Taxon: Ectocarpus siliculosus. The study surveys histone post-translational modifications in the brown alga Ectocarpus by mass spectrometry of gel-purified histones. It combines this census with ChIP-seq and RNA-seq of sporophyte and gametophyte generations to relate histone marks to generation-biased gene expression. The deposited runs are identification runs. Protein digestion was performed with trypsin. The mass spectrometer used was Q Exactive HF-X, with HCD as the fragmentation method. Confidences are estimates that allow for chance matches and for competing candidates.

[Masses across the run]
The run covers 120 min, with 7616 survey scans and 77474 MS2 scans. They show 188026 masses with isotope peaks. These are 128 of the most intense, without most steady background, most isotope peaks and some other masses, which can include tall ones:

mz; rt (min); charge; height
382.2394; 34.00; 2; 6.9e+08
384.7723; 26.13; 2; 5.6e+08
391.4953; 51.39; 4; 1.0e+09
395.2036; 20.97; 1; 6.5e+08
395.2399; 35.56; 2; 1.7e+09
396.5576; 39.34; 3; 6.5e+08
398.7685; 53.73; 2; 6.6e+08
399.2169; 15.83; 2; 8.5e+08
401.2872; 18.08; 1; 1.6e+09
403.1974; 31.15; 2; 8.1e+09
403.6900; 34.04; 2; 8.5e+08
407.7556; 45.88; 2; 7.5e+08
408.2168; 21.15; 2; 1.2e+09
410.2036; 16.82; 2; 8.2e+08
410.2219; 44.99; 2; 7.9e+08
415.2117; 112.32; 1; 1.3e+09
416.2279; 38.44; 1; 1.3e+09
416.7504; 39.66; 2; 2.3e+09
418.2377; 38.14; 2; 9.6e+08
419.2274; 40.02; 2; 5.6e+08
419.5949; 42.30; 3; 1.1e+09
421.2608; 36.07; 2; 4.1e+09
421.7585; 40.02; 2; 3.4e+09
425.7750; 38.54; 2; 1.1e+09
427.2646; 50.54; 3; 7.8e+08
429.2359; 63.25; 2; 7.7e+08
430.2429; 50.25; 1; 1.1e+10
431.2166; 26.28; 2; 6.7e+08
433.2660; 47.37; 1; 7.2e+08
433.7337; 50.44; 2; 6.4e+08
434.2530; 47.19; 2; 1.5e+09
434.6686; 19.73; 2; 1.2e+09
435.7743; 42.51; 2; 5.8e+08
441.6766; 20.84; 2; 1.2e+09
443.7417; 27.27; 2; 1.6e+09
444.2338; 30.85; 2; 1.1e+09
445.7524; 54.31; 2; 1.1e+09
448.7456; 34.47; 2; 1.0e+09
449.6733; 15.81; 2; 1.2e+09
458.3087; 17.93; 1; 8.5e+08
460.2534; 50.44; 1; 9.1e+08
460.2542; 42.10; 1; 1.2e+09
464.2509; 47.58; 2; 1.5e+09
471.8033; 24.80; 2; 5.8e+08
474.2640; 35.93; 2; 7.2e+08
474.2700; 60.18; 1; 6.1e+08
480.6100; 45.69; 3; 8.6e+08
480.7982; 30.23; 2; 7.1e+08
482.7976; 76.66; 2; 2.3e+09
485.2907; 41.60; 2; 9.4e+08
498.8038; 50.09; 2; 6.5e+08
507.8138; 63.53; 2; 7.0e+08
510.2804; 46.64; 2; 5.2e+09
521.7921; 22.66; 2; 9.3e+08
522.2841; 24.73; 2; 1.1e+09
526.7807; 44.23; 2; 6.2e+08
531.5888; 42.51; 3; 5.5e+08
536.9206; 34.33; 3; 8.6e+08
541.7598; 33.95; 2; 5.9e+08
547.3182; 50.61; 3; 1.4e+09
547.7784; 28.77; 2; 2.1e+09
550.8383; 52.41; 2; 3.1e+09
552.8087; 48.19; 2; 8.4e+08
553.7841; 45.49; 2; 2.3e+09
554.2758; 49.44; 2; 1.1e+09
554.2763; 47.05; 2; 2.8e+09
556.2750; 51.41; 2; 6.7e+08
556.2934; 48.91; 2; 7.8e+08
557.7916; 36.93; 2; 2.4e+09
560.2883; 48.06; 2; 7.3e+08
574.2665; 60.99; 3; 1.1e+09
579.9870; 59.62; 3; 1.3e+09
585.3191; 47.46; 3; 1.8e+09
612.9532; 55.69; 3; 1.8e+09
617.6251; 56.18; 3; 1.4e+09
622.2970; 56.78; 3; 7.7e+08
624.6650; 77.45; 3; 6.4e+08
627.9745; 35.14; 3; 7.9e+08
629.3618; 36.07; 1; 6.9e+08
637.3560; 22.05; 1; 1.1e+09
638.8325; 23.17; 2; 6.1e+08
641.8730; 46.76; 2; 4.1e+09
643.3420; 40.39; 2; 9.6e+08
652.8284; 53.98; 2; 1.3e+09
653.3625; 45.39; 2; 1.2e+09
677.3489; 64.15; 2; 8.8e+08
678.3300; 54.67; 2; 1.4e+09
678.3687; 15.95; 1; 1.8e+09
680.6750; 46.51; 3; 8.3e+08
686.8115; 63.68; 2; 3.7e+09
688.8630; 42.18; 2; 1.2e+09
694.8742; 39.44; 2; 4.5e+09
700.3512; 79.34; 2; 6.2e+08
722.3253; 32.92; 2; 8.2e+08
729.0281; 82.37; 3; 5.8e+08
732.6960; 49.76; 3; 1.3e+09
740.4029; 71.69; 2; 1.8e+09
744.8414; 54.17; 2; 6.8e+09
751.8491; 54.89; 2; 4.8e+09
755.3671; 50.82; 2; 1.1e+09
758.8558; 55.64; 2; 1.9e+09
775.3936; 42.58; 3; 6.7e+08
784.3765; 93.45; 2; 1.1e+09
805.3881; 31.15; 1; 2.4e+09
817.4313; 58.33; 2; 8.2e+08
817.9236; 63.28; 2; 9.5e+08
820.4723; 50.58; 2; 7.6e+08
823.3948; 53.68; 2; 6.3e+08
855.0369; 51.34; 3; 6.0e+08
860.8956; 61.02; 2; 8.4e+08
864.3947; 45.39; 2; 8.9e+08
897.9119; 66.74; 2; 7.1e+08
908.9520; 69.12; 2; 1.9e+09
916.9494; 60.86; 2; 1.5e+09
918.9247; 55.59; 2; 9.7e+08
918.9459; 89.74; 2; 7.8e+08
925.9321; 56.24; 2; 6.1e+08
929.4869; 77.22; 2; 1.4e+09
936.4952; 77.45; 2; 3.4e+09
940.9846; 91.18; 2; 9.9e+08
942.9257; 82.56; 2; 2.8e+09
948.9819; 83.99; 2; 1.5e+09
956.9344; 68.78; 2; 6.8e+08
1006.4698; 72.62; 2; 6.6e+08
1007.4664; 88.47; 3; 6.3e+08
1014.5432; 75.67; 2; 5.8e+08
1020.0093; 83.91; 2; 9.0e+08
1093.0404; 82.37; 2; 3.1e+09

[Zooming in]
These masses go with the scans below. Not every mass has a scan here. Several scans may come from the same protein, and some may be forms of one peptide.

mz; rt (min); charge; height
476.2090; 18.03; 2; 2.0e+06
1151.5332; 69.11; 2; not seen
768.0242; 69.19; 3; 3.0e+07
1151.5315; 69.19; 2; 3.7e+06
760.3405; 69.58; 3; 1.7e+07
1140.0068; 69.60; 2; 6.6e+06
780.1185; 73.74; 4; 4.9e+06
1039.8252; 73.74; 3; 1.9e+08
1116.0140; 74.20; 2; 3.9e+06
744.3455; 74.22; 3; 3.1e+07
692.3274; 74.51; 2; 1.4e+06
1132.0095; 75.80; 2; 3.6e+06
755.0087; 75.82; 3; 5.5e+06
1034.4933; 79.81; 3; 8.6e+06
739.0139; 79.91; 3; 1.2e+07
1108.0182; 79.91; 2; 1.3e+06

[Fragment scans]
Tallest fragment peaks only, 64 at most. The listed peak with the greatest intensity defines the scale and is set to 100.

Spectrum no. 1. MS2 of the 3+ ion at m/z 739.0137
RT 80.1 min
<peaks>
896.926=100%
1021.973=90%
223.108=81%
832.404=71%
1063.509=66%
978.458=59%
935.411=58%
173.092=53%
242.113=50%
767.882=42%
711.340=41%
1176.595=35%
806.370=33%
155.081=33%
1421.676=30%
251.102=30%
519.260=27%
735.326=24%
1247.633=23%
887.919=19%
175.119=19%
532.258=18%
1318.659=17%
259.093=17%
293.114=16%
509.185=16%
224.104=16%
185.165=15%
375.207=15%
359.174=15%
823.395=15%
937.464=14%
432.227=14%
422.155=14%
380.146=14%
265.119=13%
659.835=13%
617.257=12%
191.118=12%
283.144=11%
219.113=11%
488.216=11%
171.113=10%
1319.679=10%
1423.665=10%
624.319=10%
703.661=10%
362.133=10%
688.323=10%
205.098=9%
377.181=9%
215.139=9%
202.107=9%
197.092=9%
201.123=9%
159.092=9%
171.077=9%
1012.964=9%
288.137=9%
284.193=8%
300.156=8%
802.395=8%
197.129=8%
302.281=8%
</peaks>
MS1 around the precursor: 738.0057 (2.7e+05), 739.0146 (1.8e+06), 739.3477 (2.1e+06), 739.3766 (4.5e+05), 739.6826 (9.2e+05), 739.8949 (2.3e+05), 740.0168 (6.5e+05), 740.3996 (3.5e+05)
Proposed peptide: ATSYEEICAAIKEASESGPMK 99%
Peak assignments: y3 = 375.207; y4 = 432.227; y5 = 519.260; y7 = 735.326; y8 = 806.370; y9 = 935.411; y10 = 1063.509; y10²⁺ = 532.258; y11 = 1176.595; y12 = 1247.633; y12²⁺ = 624.319; y13 = 1318.659; y13²⁺ = 659.835; y14 = 1421.676; y14²⁺ = 711.340; y15²⁺ = 767.882; y16²⁺ = 832.404; y17²⁺ = 896.926; y18²⁺ = 978.458; y19²⁺ = 1021.973; b2 = 173.092; y16-H2O²⁺ = 823.395; y17-H2O²⁺ = 887.919; y19-H2O²⁺ = 1012.964; b2-H2O = 155.081; b3-H2O = 242.113; SY-CO internal = 223.108; SY internal = 251.102; EE internal = 259.093; YE-CO internal = 265.119; ICA internal = 288.137; YE internal = 293.114; ICAA internal = 359.174; SYE-H2O internal = 362.133; SYE internal = 380.146; YEE internal = 422.155; SYEE internal = 509.185

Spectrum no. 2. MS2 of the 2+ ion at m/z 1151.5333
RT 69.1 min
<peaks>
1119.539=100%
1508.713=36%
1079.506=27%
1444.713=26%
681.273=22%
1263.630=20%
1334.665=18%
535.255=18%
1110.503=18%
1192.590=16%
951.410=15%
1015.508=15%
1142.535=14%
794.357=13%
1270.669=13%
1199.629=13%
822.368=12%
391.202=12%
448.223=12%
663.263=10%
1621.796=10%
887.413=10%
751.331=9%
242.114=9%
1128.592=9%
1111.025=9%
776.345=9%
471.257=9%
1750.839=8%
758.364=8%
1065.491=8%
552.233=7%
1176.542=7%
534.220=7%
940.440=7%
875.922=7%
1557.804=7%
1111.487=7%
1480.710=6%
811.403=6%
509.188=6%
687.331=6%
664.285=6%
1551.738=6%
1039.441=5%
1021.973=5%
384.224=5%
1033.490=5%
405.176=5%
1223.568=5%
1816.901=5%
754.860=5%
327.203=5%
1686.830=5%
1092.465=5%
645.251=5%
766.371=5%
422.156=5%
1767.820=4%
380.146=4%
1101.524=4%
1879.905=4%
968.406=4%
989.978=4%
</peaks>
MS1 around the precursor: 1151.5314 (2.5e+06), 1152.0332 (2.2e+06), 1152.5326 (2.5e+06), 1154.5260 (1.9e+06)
Compared with scan 1, the neutral mass is about 87.03 Da heavier. Moved by the same mass, divided by the ion's charge: that scan's y7 to 822.368 (y8 here), y11 to 1263.630 (y12 here), y12 to 1334.665 (y13 here), y14 to 1508.713, y14²⁺ to 754.860.
Proposed peptide: ATSYEEIC(+71.04)AAIKEASESGPM(+15.99)K 85%
Peak assignments: y3 = 391.202; y4 = 448.223; y5 = 535.255; y7 = 751.331; y8 = 822.368; y9 = 951.410; y10 = 1079.506; y11 = 1192.590; y12 = 1263.630; y13 = 1334.665; y14 = 1508.713; y14²⁺ = 754.860; y15 = 1621.796; y15²⁺ = 811.403; y16 = 1750.839; y16²⁺ = 875.922; y17²⁺ = 940.440; y18²⁺ = 1021.973; y19²⁺ = 1065.491; b5 = 552.233; b6 = 681.273; b7 = 794.357; b8 = 968.406; b9 = 1039.441; b11 = 1223.568; b13 = 1480.710; b14 = 1551.738; b16 = 1767.820; y3-CH4SO = 327.203; y4-CH4SO = 384.224; y5-CH4SO = 471.257; y7-CH4SO = 687.331; y8-CH4SO = 758.364; y9-CH4SO = 887.413; y10-CH4SO = 1015.508; y11-CH4SO = 1128.592; y12-CH4SO = 1199.629; y13-CH4SO = 1270.669; y14-CH4SO = 1444.713; y15-CH4SO = 1557.804; y16-CH4SO = 1686.830; y18-CH4SO²⁺ = 989.978; y19-CH4SO²⁺ = 1033.490; b3-H2O = 242.114; b4-H2O = 405.176; b5-H2O = 534.220; b6-H2O = 663.263; b7-H2O = 776.345; b10-H2O = 1092.465; p-CH4SO²⁺ = 1119.539; p-H2O²⁺ = 1142.535; SYE internal = 380.146; YEE internal = 422.156; SYEE internal = 509.188

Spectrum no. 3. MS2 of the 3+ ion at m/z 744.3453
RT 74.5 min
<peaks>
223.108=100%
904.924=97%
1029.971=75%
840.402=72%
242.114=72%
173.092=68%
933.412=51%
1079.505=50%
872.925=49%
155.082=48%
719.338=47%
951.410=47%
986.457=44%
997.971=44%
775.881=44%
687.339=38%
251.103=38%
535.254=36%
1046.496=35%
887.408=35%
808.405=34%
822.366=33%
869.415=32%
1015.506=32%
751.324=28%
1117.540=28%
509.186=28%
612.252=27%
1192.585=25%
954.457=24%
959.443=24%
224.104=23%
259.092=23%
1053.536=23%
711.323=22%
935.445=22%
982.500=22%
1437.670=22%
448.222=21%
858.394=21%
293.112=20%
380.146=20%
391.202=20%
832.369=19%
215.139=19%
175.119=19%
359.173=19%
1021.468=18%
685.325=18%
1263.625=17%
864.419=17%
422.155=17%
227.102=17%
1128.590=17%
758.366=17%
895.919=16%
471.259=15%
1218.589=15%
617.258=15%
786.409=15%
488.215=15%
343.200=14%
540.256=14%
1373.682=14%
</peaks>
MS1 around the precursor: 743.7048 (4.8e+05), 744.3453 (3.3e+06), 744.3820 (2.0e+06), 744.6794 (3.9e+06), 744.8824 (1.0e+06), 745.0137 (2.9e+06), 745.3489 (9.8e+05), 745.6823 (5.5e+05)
Compared with scan 1, the neutral mass is about 15.99 Da heavier. Shared peaks include scan 1's b2. Moved by the same mass: scan 1's y3 to 391.202, y4 to 448.222, y5 to 535.254, y7 to 751.324, y8 to 822.366.
Proposed peptide: ATSYEEICAAIKEASESGPM(+15.99)K 95%; or ATSYEEICAAIKEASESGP(+15.99)MK 5%
The site of the modification is ambiguous.
Peak assignments (top candidate): y3 = 391.202; y4 = 448.222; y5 = 535.254; y7 = 751.324; y8 = 822.366; y9 = 951.410; y10 = 1079.505; y10²⁺ = 540.256; y11 = 1192.585; y12 = 1263.625; y14 = 1437.670; y14²⁺ = 719.338; y15²⁺ = 775.881; y16²⁺ = 840.402; y17²⁺ = 904.924; y18²⁺ = 986.457; y19²⁺ = 1029.971; b2 = 173.092; y5-CH4SO = 471.259; y8-CH4SO = 758.366; y9-CH4SO = 887.408; y10-CH4SO = 1015.506; y11-CH4SO = 1128.590; y14-CH4SO = 1373.682; y14-CH4SO²⁺ = 687.339; y16-CH4SO²⁺ = 808.405; y17-CH4SO²⁺ = 872.925; y17-H2O²⁺ = 895.919; y18-CH4SO²⁺ = 954.457; y19-CH4SO²⁺ = 997.971; y19-NH3²⁺ = 1021.468; b2-H2O = 155.082; b3-H2O = 242.114; SY-CO internal = 223.108; SY internal = 251.103; EE internal = 259.092; YE internal = 293.112; ICAA internal = 359.173; SYE internal = 380.146; YEE internal = 422.155; SYEE internal = 509.186

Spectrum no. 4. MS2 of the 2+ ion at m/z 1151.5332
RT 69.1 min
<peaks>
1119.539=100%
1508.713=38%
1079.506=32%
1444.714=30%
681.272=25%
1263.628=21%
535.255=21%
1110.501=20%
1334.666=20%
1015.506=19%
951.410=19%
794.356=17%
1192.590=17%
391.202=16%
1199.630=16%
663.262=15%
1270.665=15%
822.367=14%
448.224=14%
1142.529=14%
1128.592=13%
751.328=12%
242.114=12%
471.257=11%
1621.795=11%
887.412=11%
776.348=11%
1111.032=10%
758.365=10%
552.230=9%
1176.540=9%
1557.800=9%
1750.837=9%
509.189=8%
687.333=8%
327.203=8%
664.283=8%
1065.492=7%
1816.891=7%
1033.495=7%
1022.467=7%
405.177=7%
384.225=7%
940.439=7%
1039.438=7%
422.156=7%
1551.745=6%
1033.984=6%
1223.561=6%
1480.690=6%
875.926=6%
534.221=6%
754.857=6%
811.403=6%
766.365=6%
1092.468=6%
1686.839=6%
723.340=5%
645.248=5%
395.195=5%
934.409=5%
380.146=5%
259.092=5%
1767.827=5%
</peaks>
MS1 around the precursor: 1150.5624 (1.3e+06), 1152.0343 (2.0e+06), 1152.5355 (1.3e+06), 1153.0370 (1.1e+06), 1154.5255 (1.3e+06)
The same precursor as scan 2 and at about the same time. Shared peaks include that scan's y14, y14²⁺, y15, y15²⁺, y16, y16²⁺, y17²⁺ and y19²⁺.
Proposed peptide: ATSYEEIC(+71.04)AAIKEASESGPM(+15.99)K 85%; or ATSYEEIC(+71.04)AAIKEASESGP(+15.99)MK 5%
The site of the modification is ambiguous.
Peak assignments (top candidate): y3 = 391.202; y4 = 448.224; y5 = 535.255; y7 = 751.328; y8 = 822.367; y9 = 951.410; y10 = 1079.506; y11 = 1192.590; y12 = 1263.628; y13 = 1334.666; y14 = 1508.713; y14²⁺ = 754.857; y15 = 1621.795; y15²⁺ = 811.403; y16 = 1750.837; y16²⁺ = 875.926; y17²⁺ = 940.439; y19²⁺ = 1065.492; b5 = 552.230; b6 = 681.272; b7 = 794.356; b9 = 1039.438; b11 = 1223.561; b13 = 1480.690; b14 = 1551.745; b16 = 1767.827; y3-CH4SO = 327.203; y4-CH4SO = 384.225; y5-CH4SO = 471.257; y7-CH4SO = 687.333; y8-CH4SO = 758.365; y9-CH4SO = 887.412; y10-CH4SO = 1015.506; y11-CH4SO = 1128.592; y12-CH4SO = 1199.630; y13-CH4SO = 1270.665; y14-CH4SO = 1444.714; y15-CH4SO = 1557.800; y16-CH4SO = 1686.839; y19-CH4SO²⁺ = 1033.495; b3-H2O = 242.114; b4-H2O = 405.177; b5-H2O = 534.221; b6-H2O = 663.262; b7-H2O = 776.348; b10-H2O = 1092.468; a7 = 766.365; p-CH4SO²⁺ = 1119.539; p-H2O²⁺ = 1142.529; EE internal = 259.092; SYE internal = 380.146; YEE internal = 422.156; SYEE internal = 509.189

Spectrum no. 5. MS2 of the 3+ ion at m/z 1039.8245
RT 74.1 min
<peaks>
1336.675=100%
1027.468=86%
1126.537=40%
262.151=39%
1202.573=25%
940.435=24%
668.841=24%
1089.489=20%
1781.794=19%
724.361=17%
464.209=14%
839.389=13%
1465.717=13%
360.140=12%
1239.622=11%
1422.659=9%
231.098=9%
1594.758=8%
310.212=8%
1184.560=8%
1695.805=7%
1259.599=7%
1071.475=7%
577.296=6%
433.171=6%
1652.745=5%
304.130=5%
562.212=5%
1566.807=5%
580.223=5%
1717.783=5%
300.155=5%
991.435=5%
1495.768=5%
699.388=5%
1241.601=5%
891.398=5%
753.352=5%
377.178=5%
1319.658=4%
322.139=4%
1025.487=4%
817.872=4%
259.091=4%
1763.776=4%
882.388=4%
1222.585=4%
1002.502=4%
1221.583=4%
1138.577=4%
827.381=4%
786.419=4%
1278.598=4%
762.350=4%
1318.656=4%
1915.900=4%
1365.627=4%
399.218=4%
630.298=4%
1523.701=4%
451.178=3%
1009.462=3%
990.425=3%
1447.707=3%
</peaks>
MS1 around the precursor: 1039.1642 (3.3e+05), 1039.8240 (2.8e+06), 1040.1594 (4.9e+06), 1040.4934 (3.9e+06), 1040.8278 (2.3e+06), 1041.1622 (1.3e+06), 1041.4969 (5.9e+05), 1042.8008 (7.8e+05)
Proposed peptide: EASESGPM(+15.99)KGVIGYTEEPLVSTDFISDSR 99%
Peak assignments: y2 = 262.151; y3 = 377.178; y4 = 464.209; y5 = 577.296; y6 = 724.361; y7 = 839.389; y8 = 940.435; y9 = 1027.468; y10 = 1126.537; y11 = 1239.622; y12 = 1336.675; y12²⁺ = 668.841; y13 = 1465.717; y14 = 1594.758; y15 = 1695.805; y17 = 1915.900; b10 = 990.425; b11 = 1089.489; b12 = 1202.573; b13 = 1259.599; b13²⁺ = 630.298; b14 = 1422.659; b15 = 1523.701; b15²⁺ = 762.350; b16 = 1652.745; b17 = 1781.794; b17²⁺ = 891.398; y9-H2O = 1009.462; y11-NH3 = 1222.585; y12-H2O = 1318.656; y12-NH3 = 1319.658; y13-H2O = 1447.707; b11-CH4SO = 1025.487; b11-H2O = 1071.475; b12-CH4SO = 1138.577; b12-H2O = 1184.560; b15-H2O²⁺ = 753.352; b16-H2O²⁺ = 817.872; b17-CH4SO = 1717.783; b17-H2O = 1763.776; b17-H2O²⁺ = 882.388; TE internal = 231.098; EE internal = 259.091; GYT-H2O internal = 304.130; PLV internal = 310.212; GYT internal = 322.139; TEE internal = 360.140

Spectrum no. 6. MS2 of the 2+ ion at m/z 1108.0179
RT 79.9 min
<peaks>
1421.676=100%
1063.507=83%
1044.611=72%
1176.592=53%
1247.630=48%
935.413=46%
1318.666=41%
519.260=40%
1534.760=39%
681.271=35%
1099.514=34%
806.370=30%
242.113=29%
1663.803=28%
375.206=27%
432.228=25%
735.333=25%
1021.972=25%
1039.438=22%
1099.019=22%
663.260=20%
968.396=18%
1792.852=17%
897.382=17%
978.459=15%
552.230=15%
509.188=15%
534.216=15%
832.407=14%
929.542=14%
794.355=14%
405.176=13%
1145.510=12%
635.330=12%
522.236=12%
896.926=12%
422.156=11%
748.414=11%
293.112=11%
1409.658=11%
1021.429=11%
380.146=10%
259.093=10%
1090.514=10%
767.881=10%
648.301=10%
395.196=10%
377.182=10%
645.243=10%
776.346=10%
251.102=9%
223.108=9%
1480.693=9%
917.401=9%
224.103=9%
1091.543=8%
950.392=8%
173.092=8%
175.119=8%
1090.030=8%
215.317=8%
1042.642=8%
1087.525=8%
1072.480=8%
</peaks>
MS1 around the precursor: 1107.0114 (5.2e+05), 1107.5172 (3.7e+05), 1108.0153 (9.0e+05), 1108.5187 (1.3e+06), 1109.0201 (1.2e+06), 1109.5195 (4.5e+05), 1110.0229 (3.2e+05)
The same neutral mass as scan 1, at another charge and at about the same time. Recurring here: that scan's y12, y13, y14, y15²⁺, y16²⁺, y17²⁺, y18²⁺ and y19²⁺.
Proposed peptide: ATSYEEICAAIKEASESGPMK 99%
Peak assignments: y3 = 375.206; y4 = 432.228; y5 = 519.260; y6 = 648.301; y7 = 735.333; y8 = 806.370; y9 = 935.413; y10 = 1063.507; y11 = 1176.592; y12 = 1247.630; y13 = 1318.666; y14 = 1421.676; y15 = 1534.760; y15²⁺ = 767.881; y16 = 1663.803; y16²⁺ = 832.407; y17 = 1792.852; y17²⁺ = 896.926; y18²⁺ = 978.459; y19²⁺ = 1021.972; b2 = 173.092; b5 = 552.230; b6 = 681.271; b7 = 794.355; b9 = 968.396; b10 = 1039.438; b13 = 1409.658; b14 = 1480.693; y9-H2O = 917.401; b3-H2O = 242.113; b4-H2O = 405.176; b5-H2O = 534.216; b6-H2O = 663.260; b7-H2O = 776.346; b9-H2O = 950.392; b10-H2O = 1021.429; p-H2O²⁺ = 1099.019; SY-CO internal = 223.108; SY internal = 251.102; EE internal = 259.093; YE internal = 293.112; SYE internal = 380.146; YEE internal = 422.156; SYEE internal = 509.188; p-H2O²⁺ M+1 = 1099.514

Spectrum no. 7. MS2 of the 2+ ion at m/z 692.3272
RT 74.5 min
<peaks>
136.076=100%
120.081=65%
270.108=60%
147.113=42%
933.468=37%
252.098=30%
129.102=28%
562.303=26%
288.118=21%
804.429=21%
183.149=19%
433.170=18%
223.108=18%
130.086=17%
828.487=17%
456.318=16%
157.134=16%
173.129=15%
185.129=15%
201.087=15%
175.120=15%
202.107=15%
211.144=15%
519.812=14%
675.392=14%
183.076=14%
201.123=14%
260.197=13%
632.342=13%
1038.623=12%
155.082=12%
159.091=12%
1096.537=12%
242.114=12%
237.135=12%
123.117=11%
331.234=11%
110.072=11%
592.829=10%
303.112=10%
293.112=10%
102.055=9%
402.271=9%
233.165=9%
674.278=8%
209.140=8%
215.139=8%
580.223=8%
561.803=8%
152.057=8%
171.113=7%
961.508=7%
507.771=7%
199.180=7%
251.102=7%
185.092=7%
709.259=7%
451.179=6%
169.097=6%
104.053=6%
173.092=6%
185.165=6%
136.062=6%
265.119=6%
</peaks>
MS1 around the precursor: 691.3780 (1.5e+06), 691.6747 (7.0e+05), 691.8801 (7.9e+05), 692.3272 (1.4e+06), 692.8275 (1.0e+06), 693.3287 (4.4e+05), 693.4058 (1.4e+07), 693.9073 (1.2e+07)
Proposed peptide: (+27.99)-ATSYEEIC(+57.02)AAIK 90%
Peak assignments: y1 = 147.113; y2 = 260.197; y3 = 331.234; y4 = 402.271; y5 = 562.303; y6 = 675.392; y7 = 804.429; y8 = 933.468; y9 = 1096.537; b2 = 201.087; b3 = 288.118; b4 = 451.179; b5 = 580.223; b6 = 709.259; y1-H2O = 129.102; y1-NH3 = 130.086; b2-H2O = 183.076; b3-H2O = 270.108; b4-H2O = 433.170; a2 = 173.092; AI-CO internal = 157.134; AI internal = 185.129; SY-CO internal = 223.108; SY internal = 251.102; YE-CO internal = 265.119; YE internal = 293.112; C(+57.02)AA internal = 303.112; immonium E = 102.055; immonium Y = 136.076

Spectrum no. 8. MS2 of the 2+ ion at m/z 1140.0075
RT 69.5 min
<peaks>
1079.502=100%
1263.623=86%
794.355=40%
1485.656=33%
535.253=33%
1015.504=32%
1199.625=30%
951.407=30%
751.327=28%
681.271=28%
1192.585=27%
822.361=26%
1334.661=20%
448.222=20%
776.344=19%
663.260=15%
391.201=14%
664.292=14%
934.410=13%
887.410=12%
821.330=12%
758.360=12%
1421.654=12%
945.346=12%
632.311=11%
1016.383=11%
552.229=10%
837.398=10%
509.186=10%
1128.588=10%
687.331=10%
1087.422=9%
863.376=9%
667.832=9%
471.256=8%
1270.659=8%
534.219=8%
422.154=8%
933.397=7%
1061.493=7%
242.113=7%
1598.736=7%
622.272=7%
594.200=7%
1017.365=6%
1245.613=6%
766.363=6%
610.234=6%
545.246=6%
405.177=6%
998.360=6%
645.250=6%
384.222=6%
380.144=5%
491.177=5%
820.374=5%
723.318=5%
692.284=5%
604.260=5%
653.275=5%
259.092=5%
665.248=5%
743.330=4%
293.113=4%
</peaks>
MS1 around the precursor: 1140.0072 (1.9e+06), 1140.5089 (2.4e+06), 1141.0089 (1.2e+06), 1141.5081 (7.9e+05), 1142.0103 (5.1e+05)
Compared with scan 3, this peptide measures about 47.99 Da heavier. Shared peaks include scan 3's y4, y5, y7, y8, y9, y10, y11 and y12. Moved by the same mass, divided by the ion's charge: that scan's y14 to 1485.656, y14²⁺ to 743.330.
Proposed peptide: ATSYEEIC(+47.98)AAIKEASESGPM(+15.99)K 85%; or ATSYEEIC(+47.98)AAIKEASESGP(+15.99)MK 5%
The site of the modification is ambiguous.
Peak assignments (top candidate): y3 = 391.201; y4 = 448.222; y5 = 535.253; y6 = 664.292; y7 = 751.327; y8 = 822.361; y9 = 951.407; y10 = 1079.502; y11 = 1192.585; y12 = 1263.623; y12²⁺ = 632.311; y13 = 1334.661; y13²⁺ = 667.832; y14 = 1485.656; y14²⁺ = 743.330; y15 = 1598.736; b5 = 552.229; b6 = 681.271; b7 = 794.355; b8 = 945.346; b9 = 1016.383; b10 = 1087.422; y4-CH4SO = 384.222; y5-CH4SO = 471.256; y7-CH4SO = 687.331; y9-CH4SO = 887.410; y9-H2O = 933.397; y10-CH4SO = 1015.504; y10-H2O = 1061.493; y11-CH4SO = 1128.588; y12-CH4SO = 1199.625; y12-H2O = 1245.613; y13-CH4SO = 1270.659; y14-CH4SO = 1421.654; b3-H2O = 242.113; b4-H2O = 405.177; b5-H2O = 534.219; b6-H2O = 663.260; b7-H2O = 776.344; a6 = 653.275; a7 = 766.363; EE internal = 259.092; YE internal = 293.113; SYE internal = 380.144; YEE internal = 422.154; SYEE internal = 509.186

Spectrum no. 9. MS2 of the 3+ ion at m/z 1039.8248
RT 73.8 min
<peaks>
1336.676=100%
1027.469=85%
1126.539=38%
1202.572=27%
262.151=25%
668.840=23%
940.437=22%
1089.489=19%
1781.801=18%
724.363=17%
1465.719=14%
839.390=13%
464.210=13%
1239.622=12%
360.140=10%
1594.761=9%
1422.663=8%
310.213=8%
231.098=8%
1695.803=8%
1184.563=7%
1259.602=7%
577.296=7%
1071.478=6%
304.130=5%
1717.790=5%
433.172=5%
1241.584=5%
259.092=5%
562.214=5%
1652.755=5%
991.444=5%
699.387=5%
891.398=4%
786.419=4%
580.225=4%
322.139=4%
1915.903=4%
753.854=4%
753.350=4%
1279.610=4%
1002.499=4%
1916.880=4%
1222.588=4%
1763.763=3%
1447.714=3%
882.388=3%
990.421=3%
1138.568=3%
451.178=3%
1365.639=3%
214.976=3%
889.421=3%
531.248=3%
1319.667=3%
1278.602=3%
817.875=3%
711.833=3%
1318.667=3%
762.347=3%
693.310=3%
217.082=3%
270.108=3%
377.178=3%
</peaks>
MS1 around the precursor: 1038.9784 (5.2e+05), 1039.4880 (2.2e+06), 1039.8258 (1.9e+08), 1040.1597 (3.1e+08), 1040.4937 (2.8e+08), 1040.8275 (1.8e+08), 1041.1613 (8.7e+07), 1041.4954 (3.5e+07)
The same precursor as scan 5 and at about the same time. Recurring here: that scan's y10, y11, y12, y12²⁺, y13, y14, y15 and y17.
Proposed peptide: EASESGPM(+15.99)KGVIGYTEEPLVSTDFISDSR 99%
Peak assignments: y2 = 262.151; y3 = 377.178; y4 = 464.210; y5 = 577.296; y6 = 724.363; y7 = 839.390; y8 = 940.437; y9 = 1027.469; y10 = 1126.539; y11 = 1239.622; y12 = 1336.676; y12²⁺ = 668.840; y13 = 1465.719; y14 = 1594.761; y15 = 1695.803; y17 = 1915.903; b10 = 990.421; b11 = 1089.489; b12 = 1202.572; b13 = 1259.602; b14 = 1422.663; b14²⁺ = 711.833; b16 = 1652.755; b17 = 1781.801; b17²⁺ = 891.398; y11-NH3 = 1222.588; y12-H2O = 1318.667; y13-H2O = 1447.714; b3-H2O = 270.108; b11-H2O = 1071.478; b12-CH4SO = 1138.568; b12-H2O = 1184.563; b13-H2O = 1241.584; b15-H2O²⁺ = 753.350; b16-H2O²⁺ = 817.875; b17-CH4SO = 1717.790; b17-H2O²⁺ = 882.388; SE internal = 217.082; TE internal = 231.098; EE internal = 259.092; GYT-H2O internal = 304.130; PLV internal = 310.213; GYT internal = 322.139; TEE internal = 360.140; b15-H2O²⁺ M+1 = 753.854; y12-H2O M+1 = 1319.667

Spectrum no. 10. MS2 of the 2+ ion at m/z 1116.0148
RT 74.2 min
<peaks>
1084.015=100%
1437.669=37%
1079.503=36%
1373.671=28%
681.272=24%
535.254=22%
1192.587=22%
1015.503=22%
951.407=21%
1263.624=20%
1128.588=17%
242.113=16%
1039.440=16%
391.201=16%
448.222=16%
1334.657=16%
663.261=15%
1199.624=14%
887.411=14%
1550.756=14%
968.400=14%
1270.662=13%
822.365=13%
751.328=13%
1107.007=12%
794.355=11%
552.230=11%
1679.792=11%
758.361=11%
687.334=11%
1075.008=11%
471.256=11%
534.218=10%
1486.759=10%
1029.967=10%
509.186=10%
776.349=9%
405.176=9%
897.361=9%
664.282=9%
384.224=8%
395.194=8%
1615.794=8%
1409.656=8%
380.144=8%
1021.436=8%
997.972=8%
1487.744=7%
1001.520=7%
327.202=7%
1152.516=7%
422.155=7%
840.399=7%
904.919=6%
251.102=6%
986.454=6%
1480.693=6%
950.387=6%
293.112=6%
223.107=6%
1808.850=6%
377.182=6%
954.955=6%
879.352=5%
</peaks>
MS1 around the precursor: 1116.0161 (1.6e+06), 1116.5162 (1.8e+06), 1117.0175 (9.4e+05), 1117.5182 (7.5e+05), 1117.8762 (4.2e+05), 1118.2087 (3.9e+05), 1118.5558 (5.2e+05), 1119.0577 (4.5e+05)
The same neutral mass as scan 3, in a different charge state and at about the same time. Shared peaks include that scan's y10, y11, y12, y14, y16²⁺, y17²⁺, y18²⁺ and y19²⁺.
Proposed peptide: ATSYEEICAAIKEASESGPM(+15.99)K 95%; or ATSYEEICAAIKEASESGP(+15.99)MK 5%
The site of the modification is ambiguous.
Peak assignments (top candidate): y3 = 391.201; y4 = 448.222; y5 = 535.254; y7 = 751.328; y8 = 822.365; y9 = 951.407; y10 = 1079.503; y11 = 1192.587; y12 = 1263.624; y13 = 1334.657; y14 = 1437.669; y15 = 1550.756; y16 = 1679.792; y16²⁺ = 840.399; y17 = 1808.850; y17²⁺ = 904.919; y18²⁺ = 986.454; y19²⁺ = 1029.967; b5 = 552.230; b6 = 681.272; b7 = 794.355; b8 = 897.361; b9 = 968.400; b10 = 1039.440; b11 = 1152.516; b13 = 1409.656; b14 = 1480.693; y3-CH4SO = 327.202; y4-CH4SO = 384.224; y5-CH4SO = 471.256; y7-CH4SO = 687.334; y9-CH4SO = 887.411; y10-CH4SO = 1015.503; y11-CH4SO = 1128.588; y12-CH4SO = 1199.624; y13-CH4SO = 1270.662; y14-CH4SO = 1373.671; y15-CH4SO = 1486.759; y16-CH4SO = 1615.794; y19-CH4SO²⁺ = 997.972; b3-H2O = 242.113; b4-H2O = 405.176; b5-H2O = 534.218; b6-H2O = 663.261; b7-H2O = 776.349; b8-H2O = 879.352; b9-H2O = 950.387; b10-H2O = 1021.436; p-CH4SO²⁺ = 1084.015; p-H2O²⁺ = 1107.007; SY-CO internal = 223.107; SY internal = 251.102; YE internal = 293.112; SYE internal = 380.144; YEE internal = 422.155; SYEE internal = 509.186

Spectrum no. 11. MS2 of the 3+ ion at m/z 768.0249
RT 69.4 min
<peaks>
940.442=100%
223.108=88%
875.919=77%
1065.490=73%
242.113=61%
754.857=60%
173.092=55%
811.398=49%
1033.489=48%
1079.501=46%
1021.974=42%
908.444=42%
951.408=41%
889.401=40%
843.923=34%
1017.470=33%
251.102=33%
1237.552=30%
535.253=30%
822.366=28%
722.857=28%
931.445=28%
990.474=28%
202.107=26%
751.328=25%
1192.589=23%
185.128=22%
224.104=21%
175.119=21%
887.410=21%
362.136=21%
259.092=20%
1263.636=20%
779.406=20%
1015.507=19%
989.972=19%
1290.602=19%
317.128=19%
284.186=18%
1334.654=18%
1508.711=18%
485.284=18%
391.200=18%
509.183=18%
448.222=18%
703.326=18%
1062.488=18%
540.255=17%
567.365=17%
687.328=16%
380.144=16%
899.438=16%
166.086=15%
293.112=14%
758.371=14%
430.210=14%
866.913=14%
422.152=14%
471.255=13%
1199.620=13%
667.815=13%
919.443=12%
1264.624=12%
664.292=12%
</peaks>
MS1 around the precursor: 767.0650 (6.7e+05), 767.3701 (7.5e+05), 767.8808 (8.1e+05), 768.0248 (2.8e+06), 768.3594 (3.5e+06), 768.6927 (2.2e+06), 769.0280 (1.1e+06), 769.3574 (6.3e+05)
Same neutral mass as scan 2, at another charge and at about the same time. Shared peaks include that scan's y13, y14, y14²⁺, y15²⁺, y16²⁺, y17²⁺, y18²⁺ and y19²⁺.
Proposed peptide: ATSYEEIC(+71.04)AAIKEASESGPM(+15.99)K 70%
Peak assignments: y3 = 391.200; y4 = 448.222; y5 = 535.253; y6 = 664.292; y7 = 751.328; y8 = 822.366; y9 = 951.408; y10 = 1079.501; y10²⁺ = 540.255; y11 = 1192.589; y13 = 1334.654; y14 = 1508.711; y14²⁺ = 754.857; y15²⁺ = 811.398; y16²⁺ = 875.919; y17²⁺ = 940.442; y18²⁺ = 1021.974; y19²⁺ = 1065.490; b2 = 173.092; y4-H2O = 430.210; y5-CH4SO = 471.255; y7-CH4SO = 687.328; y8-CH4SO = 758.371; y9-CH4SO = 887.410; y10-CH4SO = 1015.507; y12-CH4SO = 1199.620; y14-CH4SO²⁺ = 722.857; y16-CH4SO²⁺ = 843.923; y16-H2O²⁺ = 866.913; y17-CH4SO²⁺ = 908.444; y17-H2O²⁺ = 931.445; y18-CH4SO²⁺ = 989.972; y19-CH4SO²⁺ = 1033.489; b3-H2O = 242.113; b12-NH3²⁺ = 667.815; AI internal = 185.128; SY-CO internal = 223.108; SY internal = 251.102; EE internal = 259.092; YE internal = 293.112; C(+71.04)AA internal = 317.128; SYE-H2O internal = 362.136; SYE internal = 380.144; YEE internal = 422.152; y18-CH4SO²⁺ M+1 = 990.474

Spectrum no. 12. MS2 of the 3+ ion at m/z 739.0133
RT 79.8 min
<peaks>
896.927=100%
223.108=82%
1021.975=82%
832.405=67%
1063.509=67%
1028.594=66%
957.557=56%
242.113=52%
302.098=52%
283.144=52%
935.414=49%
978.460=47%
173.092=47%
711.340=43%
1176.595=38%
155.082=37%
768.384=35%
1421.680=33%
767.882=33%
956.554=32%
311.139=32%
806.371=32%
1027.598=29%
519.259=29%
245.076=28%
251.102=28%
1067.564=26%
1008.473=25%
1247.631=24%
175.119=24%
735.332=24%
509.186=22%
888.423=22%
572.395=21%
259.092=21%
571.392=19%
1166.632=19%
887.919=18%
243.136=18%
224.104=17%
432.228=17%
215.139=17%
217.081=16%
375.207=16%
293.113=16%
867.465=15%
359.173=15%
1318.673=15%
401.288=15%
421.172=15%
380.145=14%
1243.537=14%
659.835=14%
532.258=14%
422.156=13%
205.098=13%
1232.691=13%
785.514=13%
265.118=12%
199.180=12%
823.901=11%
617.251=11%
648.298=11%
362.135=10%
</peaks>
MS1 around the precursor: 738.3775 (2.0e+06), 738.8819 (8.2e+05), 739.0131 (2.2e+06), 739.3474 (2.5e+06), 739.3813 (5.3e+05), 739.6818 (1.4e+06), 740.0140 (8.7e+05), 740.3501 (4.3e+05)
Same precursor as scan 1 and at about the same time. Recurring here: that scan's y13²⁺, y14, y14²⁺, y15²⁺, y16²⁺, y17²⁺, y18²⁺ and y19²⁺.
Proposed peptide: ATSYEEICAAIKEASESGPMK 99%
Peak assignments: y3 = 375.207; y4 = 432.228; y5 = 519.259; y6 = 648.298; y7 = 735.332; y8 = 806.371; y9 = 935.414; y10 = 1063.509; y10²⁺ = 532.258; y11 = 1176.595; y12 = 1247.631; y13 = 1318.673; y13²⁺ = 659.835; y14 = 1421.680; y14²⁺ = 711.340; y15²⁺ = 767.882; y16²⁺ = 832.405; y17²⁺ = 896.927; y18²⁺ = 978.460; y19²⁺ = 1021.975; b2 = 173.092; y17-H2O²⁺ = 887.919; b2-H2O = 155.082; b3-H2O = 242.113; EI-CO internal = 215.139; SE internal = 217.081; SY-CO internal = 223.108; EI internal = 243.136; SY internal = 251.102; EE internal = 259.092; YE-CO internal = 265.118; YE internal = 293.113; ICAA internal = 359.173; SYE-H2O internal = 362.135; SYE internal = 380.145; YEE internal = 422.156; SYEE internal = 509.186; y15²⁺ M+1 = 768.384; y17-H2O²⁺ M+1 = 888.423

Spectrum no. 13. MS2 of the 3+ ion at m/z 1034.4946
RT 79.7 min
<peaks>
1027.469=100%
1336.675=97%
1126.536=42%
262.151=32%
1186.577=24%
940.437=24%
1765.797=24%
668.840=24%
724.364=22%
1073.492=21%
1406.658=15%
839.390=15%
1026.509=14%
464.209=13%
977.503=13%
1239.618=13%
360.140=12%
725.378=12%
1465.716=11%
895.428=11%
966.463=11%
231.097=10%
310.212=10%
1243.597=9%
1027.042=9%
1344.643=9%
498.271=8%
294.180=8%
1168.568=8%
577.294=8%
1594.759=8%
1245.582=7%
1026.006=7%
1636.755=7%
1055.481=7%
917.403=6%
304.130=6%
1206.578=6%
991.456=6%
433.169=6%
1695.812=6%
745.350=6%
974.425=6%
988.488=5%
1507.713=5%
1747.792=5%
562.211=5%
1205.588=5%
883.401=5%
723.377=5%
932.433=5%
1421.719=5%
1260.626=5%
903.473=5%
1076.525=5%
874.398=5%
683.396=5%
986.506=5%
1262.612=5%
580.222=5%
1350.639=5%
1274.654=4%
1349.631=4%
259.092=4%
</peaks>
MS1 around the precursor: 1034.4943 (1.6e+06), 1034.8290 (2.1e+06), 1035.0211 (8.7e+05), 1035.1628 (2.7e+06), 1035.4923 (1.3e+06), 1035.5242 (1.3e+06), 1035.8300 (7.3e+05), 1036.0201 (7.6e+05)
Relative to scan 5, the neutral mass is about 15.99 Da lighter. The peaks in common include scan 5's y9, y10, y11, y12, y12²⁺, y13, y14 and y15. Moved by the same mass: scan 5's b10 to 974.425, b11 to 1073.492, b12 to 1186.577, b13 to 1243.597, b14 to 1406.658.
Proposed peptide: EASESGPMKGVIGYTEEPLVSTDFISDSR 99%
Peak assignments: y2 = 262.151; y4 = 464.209; y5 = 577.294; y6 = 724.364; y7 = 839.390; y8 = 940.437; y9 = 1027.469; y10 = 1126.536; y11 = 1239.618; y12 = 1336.675; y12²⁺ = 668.840; y13 = 1465.716; y14 = 1594.759; y15 = 1695.812; b9 = 917.403; b10 = 974.425; b11 = 1073.492; b12 = 1186.577; b13 = 1243.597; b14 = 1406.658; b15 = 1507.713; b16 = 1636.755; b17 = 1765.797; b17²⁺ = 883.401; y23-NH3²⁺ = 1262.612; b11-H2O = 1055.481; b12-H2O = 1168.568; b15-H2O²⁺ = 745.350; b17-H2O = 1747.792; b17-H2O²⁺ = 874.398; TE internal = 231.097; EE internal = 259.092; PLV internal = 310.212; TEE internal = 360.140

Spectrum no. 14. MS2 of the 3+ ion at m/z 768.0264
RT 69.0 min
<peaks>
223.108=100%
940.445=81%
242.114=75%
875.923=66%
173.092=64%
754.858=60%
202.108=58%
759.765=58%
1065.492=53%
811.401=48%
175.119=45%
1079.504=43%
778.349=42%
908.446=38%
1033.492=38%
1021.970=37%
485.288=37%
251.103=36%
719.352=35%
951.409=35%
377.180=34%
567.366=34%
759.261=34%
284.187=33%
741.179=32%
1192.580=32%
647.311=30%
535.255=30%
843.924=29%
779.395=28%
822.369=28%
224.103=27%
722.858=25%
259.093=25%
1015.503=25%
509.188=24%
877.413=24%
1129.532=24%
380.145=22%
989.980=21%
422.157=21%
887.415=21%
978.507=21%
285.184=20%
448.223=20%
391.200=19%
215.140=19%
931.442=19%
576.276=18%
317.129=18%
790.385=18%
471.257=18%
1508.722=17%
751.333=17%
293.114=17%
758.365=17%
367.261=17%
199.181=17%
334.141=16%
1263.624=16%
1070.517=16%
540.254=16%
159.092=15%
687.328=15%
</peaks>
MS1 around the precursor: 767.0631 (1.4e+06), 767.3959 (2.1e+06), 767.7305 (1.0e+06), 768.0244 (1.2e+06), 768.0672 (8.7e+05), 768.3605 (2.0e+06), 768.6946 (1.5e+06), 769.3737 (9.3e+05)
The same neutral mass as scan 2, in a different charge state and at about the same time. Shared peaks include scan 2's y12, y14, y14²⁺, y15²⁺, y16²⁺, y17²⁺, y18²⁺ and y19²⁺.
Proposed peptide: ATSYEEIC(+71.04)AAIKEASESGPM(+15.99)K 70%
Peak assignments: y3 = 391.200; y4 = 448.223; y5 = 535.255; y7 = 751.333; y8 = 822.369; y9 = 951.409; y10 = 1079.504; y10²⁺ = 540.254; y11 = 1192.580; y12 = 1263.624; y14 = 1508.722; y14²⁺ = 754.858; y15²⁺ = 811.401; y16²⁺ = 875.923; y17²⁺ = 940.445; y18²⁺ = 1021.970; y19²⁺ = 1065.492; b2 = 173.092; y5-CH4SO = 471.257; y7-CH4SO = 687.328; y8-CH4SO = 758.365; y9-CH4SO = 887.415; y10-CH4SO = 1015.503; y14-CH4SO²⁺ = 722.858; y16-CH4SO²⁺ = 843.924; y17-CH4SO²⁺ = 908.446; y17-H2O²⁺ = 931.442; y18-CH4SO²⁺ = 989.980; y19-CH4SO²⁺ = 1033.492; b3-H2O = 242.114; C(+71.04)AA internal = 317.129; SYE internal = 380.145; YEE internal = 422.157; SYEE internal = 509.188

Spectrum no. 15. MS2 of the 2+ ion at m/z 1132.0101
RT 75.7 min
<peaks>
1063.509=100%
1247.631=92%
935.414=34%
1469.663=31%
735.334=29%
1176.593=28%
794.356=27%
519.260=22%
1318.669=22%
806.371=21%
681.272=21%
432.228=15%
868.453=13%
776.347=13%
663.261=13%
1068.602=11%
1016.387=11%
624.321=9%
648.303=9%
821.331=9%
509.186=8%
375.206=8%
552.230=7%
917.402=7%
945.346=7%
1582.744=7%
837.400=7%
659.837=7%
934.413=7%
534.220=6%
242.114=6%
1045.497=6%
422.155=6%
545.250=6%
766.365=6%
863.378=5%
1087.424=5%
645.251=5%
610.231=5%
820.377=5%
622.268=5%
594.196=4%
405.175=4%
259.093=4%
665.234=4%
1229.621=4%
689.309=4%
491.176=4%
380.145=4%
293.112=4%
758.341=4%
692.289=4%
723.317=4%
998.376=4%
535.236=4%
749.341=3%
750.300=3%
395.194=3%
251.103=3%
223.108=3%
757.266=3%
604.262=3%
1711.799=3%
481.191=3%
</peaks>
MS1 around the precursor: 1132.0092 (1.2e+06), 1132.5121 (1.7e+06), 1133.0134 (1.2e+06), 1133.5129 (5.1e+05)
Compared with scan 8, this peptide measures about 15.99 Da lighter. The peaks in common include that scan's b5, b6, b7, b8, b9 and b10. Moved by the same mass: that scan's y3 to 375.206, y4 to 432.228, y5 to 519.260, y6 to 648.303, y7 to 735.334.
Proposed peptide: ATSYEEIC(+47.98)AAIKEASESGPMK 90%
Peak assignments: y3 = 375.206; y4 = 432.228; y5 = 519.260; y6 = 648.303; y7 = 735.334; y8 = 806.371; y9 = 935.414; y10 = 1063.509; y11 = 1176.593; y12 = 1247.631; y12²⁺ = 624.321; y13 = 1318.669; y13²⁺ = 659.837; y14 = 1469.663; y15 = 1582.744; y16 = 1711.799; b5 = 552.230; b6 = 681.272; b7 = 794.356; b8 = 945.346; b9 = 1016.387; b10 = 1087.424; y9-H2O = 917.402; y10-H2O = 1045.497; y12-H2O = 1229.621; b3-H2O = 242.114; b4-H2O = 405.175; b5-H2O = 534.220; b6-H2O = 663.261; b7-H2O = 776.347; b9-H2O = 998.376; a7 = 766.365; SY-CO internal = 223.108; SY internal = 251.103; EE internal = 259.093; YE internal = 293.112; SYE internal = 380.145; YEE internal = 422.155; TSYE internal = 481.191; SYEE internal = 509.186; YEEI internal = 535.236

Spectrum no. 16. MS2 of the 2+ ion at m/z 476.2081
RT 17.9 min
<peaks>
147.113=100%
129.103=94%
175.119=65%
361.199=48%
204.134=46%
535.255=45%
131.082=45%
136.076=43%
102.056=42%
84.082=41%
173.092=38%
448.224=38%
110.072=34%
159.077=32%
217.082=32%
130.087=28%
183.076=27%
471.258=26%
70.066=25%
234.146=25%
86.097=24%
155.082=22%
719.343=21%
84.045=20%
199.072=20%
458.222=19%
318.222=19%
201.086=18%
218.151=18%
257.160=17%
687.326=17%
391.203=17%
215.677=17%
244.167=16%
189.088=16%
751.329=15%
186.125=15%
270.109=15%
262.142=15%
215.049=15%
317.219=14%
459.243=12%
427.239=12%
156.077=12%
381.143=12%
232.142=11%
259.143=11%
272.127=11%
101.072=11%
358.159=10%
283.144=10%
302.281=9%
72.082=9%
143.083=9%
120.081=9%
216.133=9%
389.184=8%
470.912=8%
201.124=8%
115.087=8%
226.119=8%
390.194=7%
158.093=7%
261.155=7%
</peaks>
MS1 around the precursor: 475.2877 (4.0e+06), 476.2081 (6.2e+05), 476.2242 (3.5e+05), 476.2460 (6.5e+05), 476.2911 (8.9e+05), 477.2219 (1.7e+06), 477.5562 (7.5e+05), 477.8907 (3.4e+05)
Compared with scan 3, this peptide measures about 1279.61 Da lighter. Shared peaks include that scan's y3, y4, y5 and y7.
Proposed peptide: EASESGPM(+15.99)K 99%
Peak assignments: y1 = 147.113; y3 = 391.203; y4 = 448.224; y5 = 535.255; y7 = 751.329; b2 = 201.086; y1-H2O = 129.103; y1-NH3 = 130.087; y5-CH4SO = 471.258; b2-H2O = 183.076; b3-H2O = 270.109; a1 = 102.056; a2 = 173.092; immonium P = 70.066; immonium E-H2O = 84.045; immonium K-NH3 = 84.082

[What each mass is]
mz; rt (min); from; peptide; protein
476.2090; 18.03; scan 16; EASESGPM(+15.99)K; GAP
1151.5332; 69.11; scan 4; ATSYEEIC(+71.04)AAIKEASESGPM(+15.99)K (site uncertain); GAP
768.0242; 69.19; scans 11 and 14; ATSYEEIC(+71.04)AAIKEASESGPM(+15.99)K (uncertain); GAP, if the peptide is right
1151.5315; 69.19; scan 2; ATSYEEIC(+71.04)AAIKEASESGPM(+15.99)K; GAP
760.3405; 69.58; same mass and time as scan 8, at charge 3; ATSYEEIC(+47.98)AAIKEASESGPM(+15.99)K (site uncertain); GAP
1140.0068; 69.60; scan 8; ATSYEEIC(+47.98)AAIKEASESGPM(+15.99)K (site uncertain); GAP
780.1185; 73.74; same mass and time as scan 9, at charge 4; EASESGPM(+15.99)KGVIGYTEEPLVSTDFISDSR; GAP
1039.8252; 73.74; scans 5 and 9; EASESGPM(+15.99)KGVIGYTEEPLVSTDFISDSR; GAP
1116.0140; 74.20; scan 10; ATSYEEICAAIKEASESGPM(+15.99)K (site uncertain); GAP
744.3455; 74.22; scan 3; ATSYEEICAAIKEASESGPM(+15.99)K (site uncertain); GAP
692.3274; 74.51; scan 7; (+27.99)-ATSYEEIC(+57.02)AAIK; GAP
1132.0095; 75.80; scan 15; ATSYEEIC(+47.98)AAIKEASESGPMK; GAP
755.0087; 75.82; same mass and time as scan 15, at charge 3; ATSYEEIC(+47.98)AAIKEASESGPMK; GAP
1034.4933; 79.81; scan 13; EASESGPMKGVIGYTEEPLVSTDFISDSR; GAP
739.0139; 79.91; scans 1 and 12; ATSYEEICAAIKEASESGPMK; GAP
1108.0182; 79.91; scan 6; ATSYEEICAAIKEASESGPMK; GAP

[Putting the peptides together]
- Scans 1, 2, 3, 4, 5, 6, 7, 8, 9, 10, 12, 13, 15 and 16: 4 peptides of Glyceraldehyde-3-phosphate dehydrogenase (GAP, D7FSU9). These scans cover residues 294-334 of its 385 residues. Scans 11 and 14 may belong here too.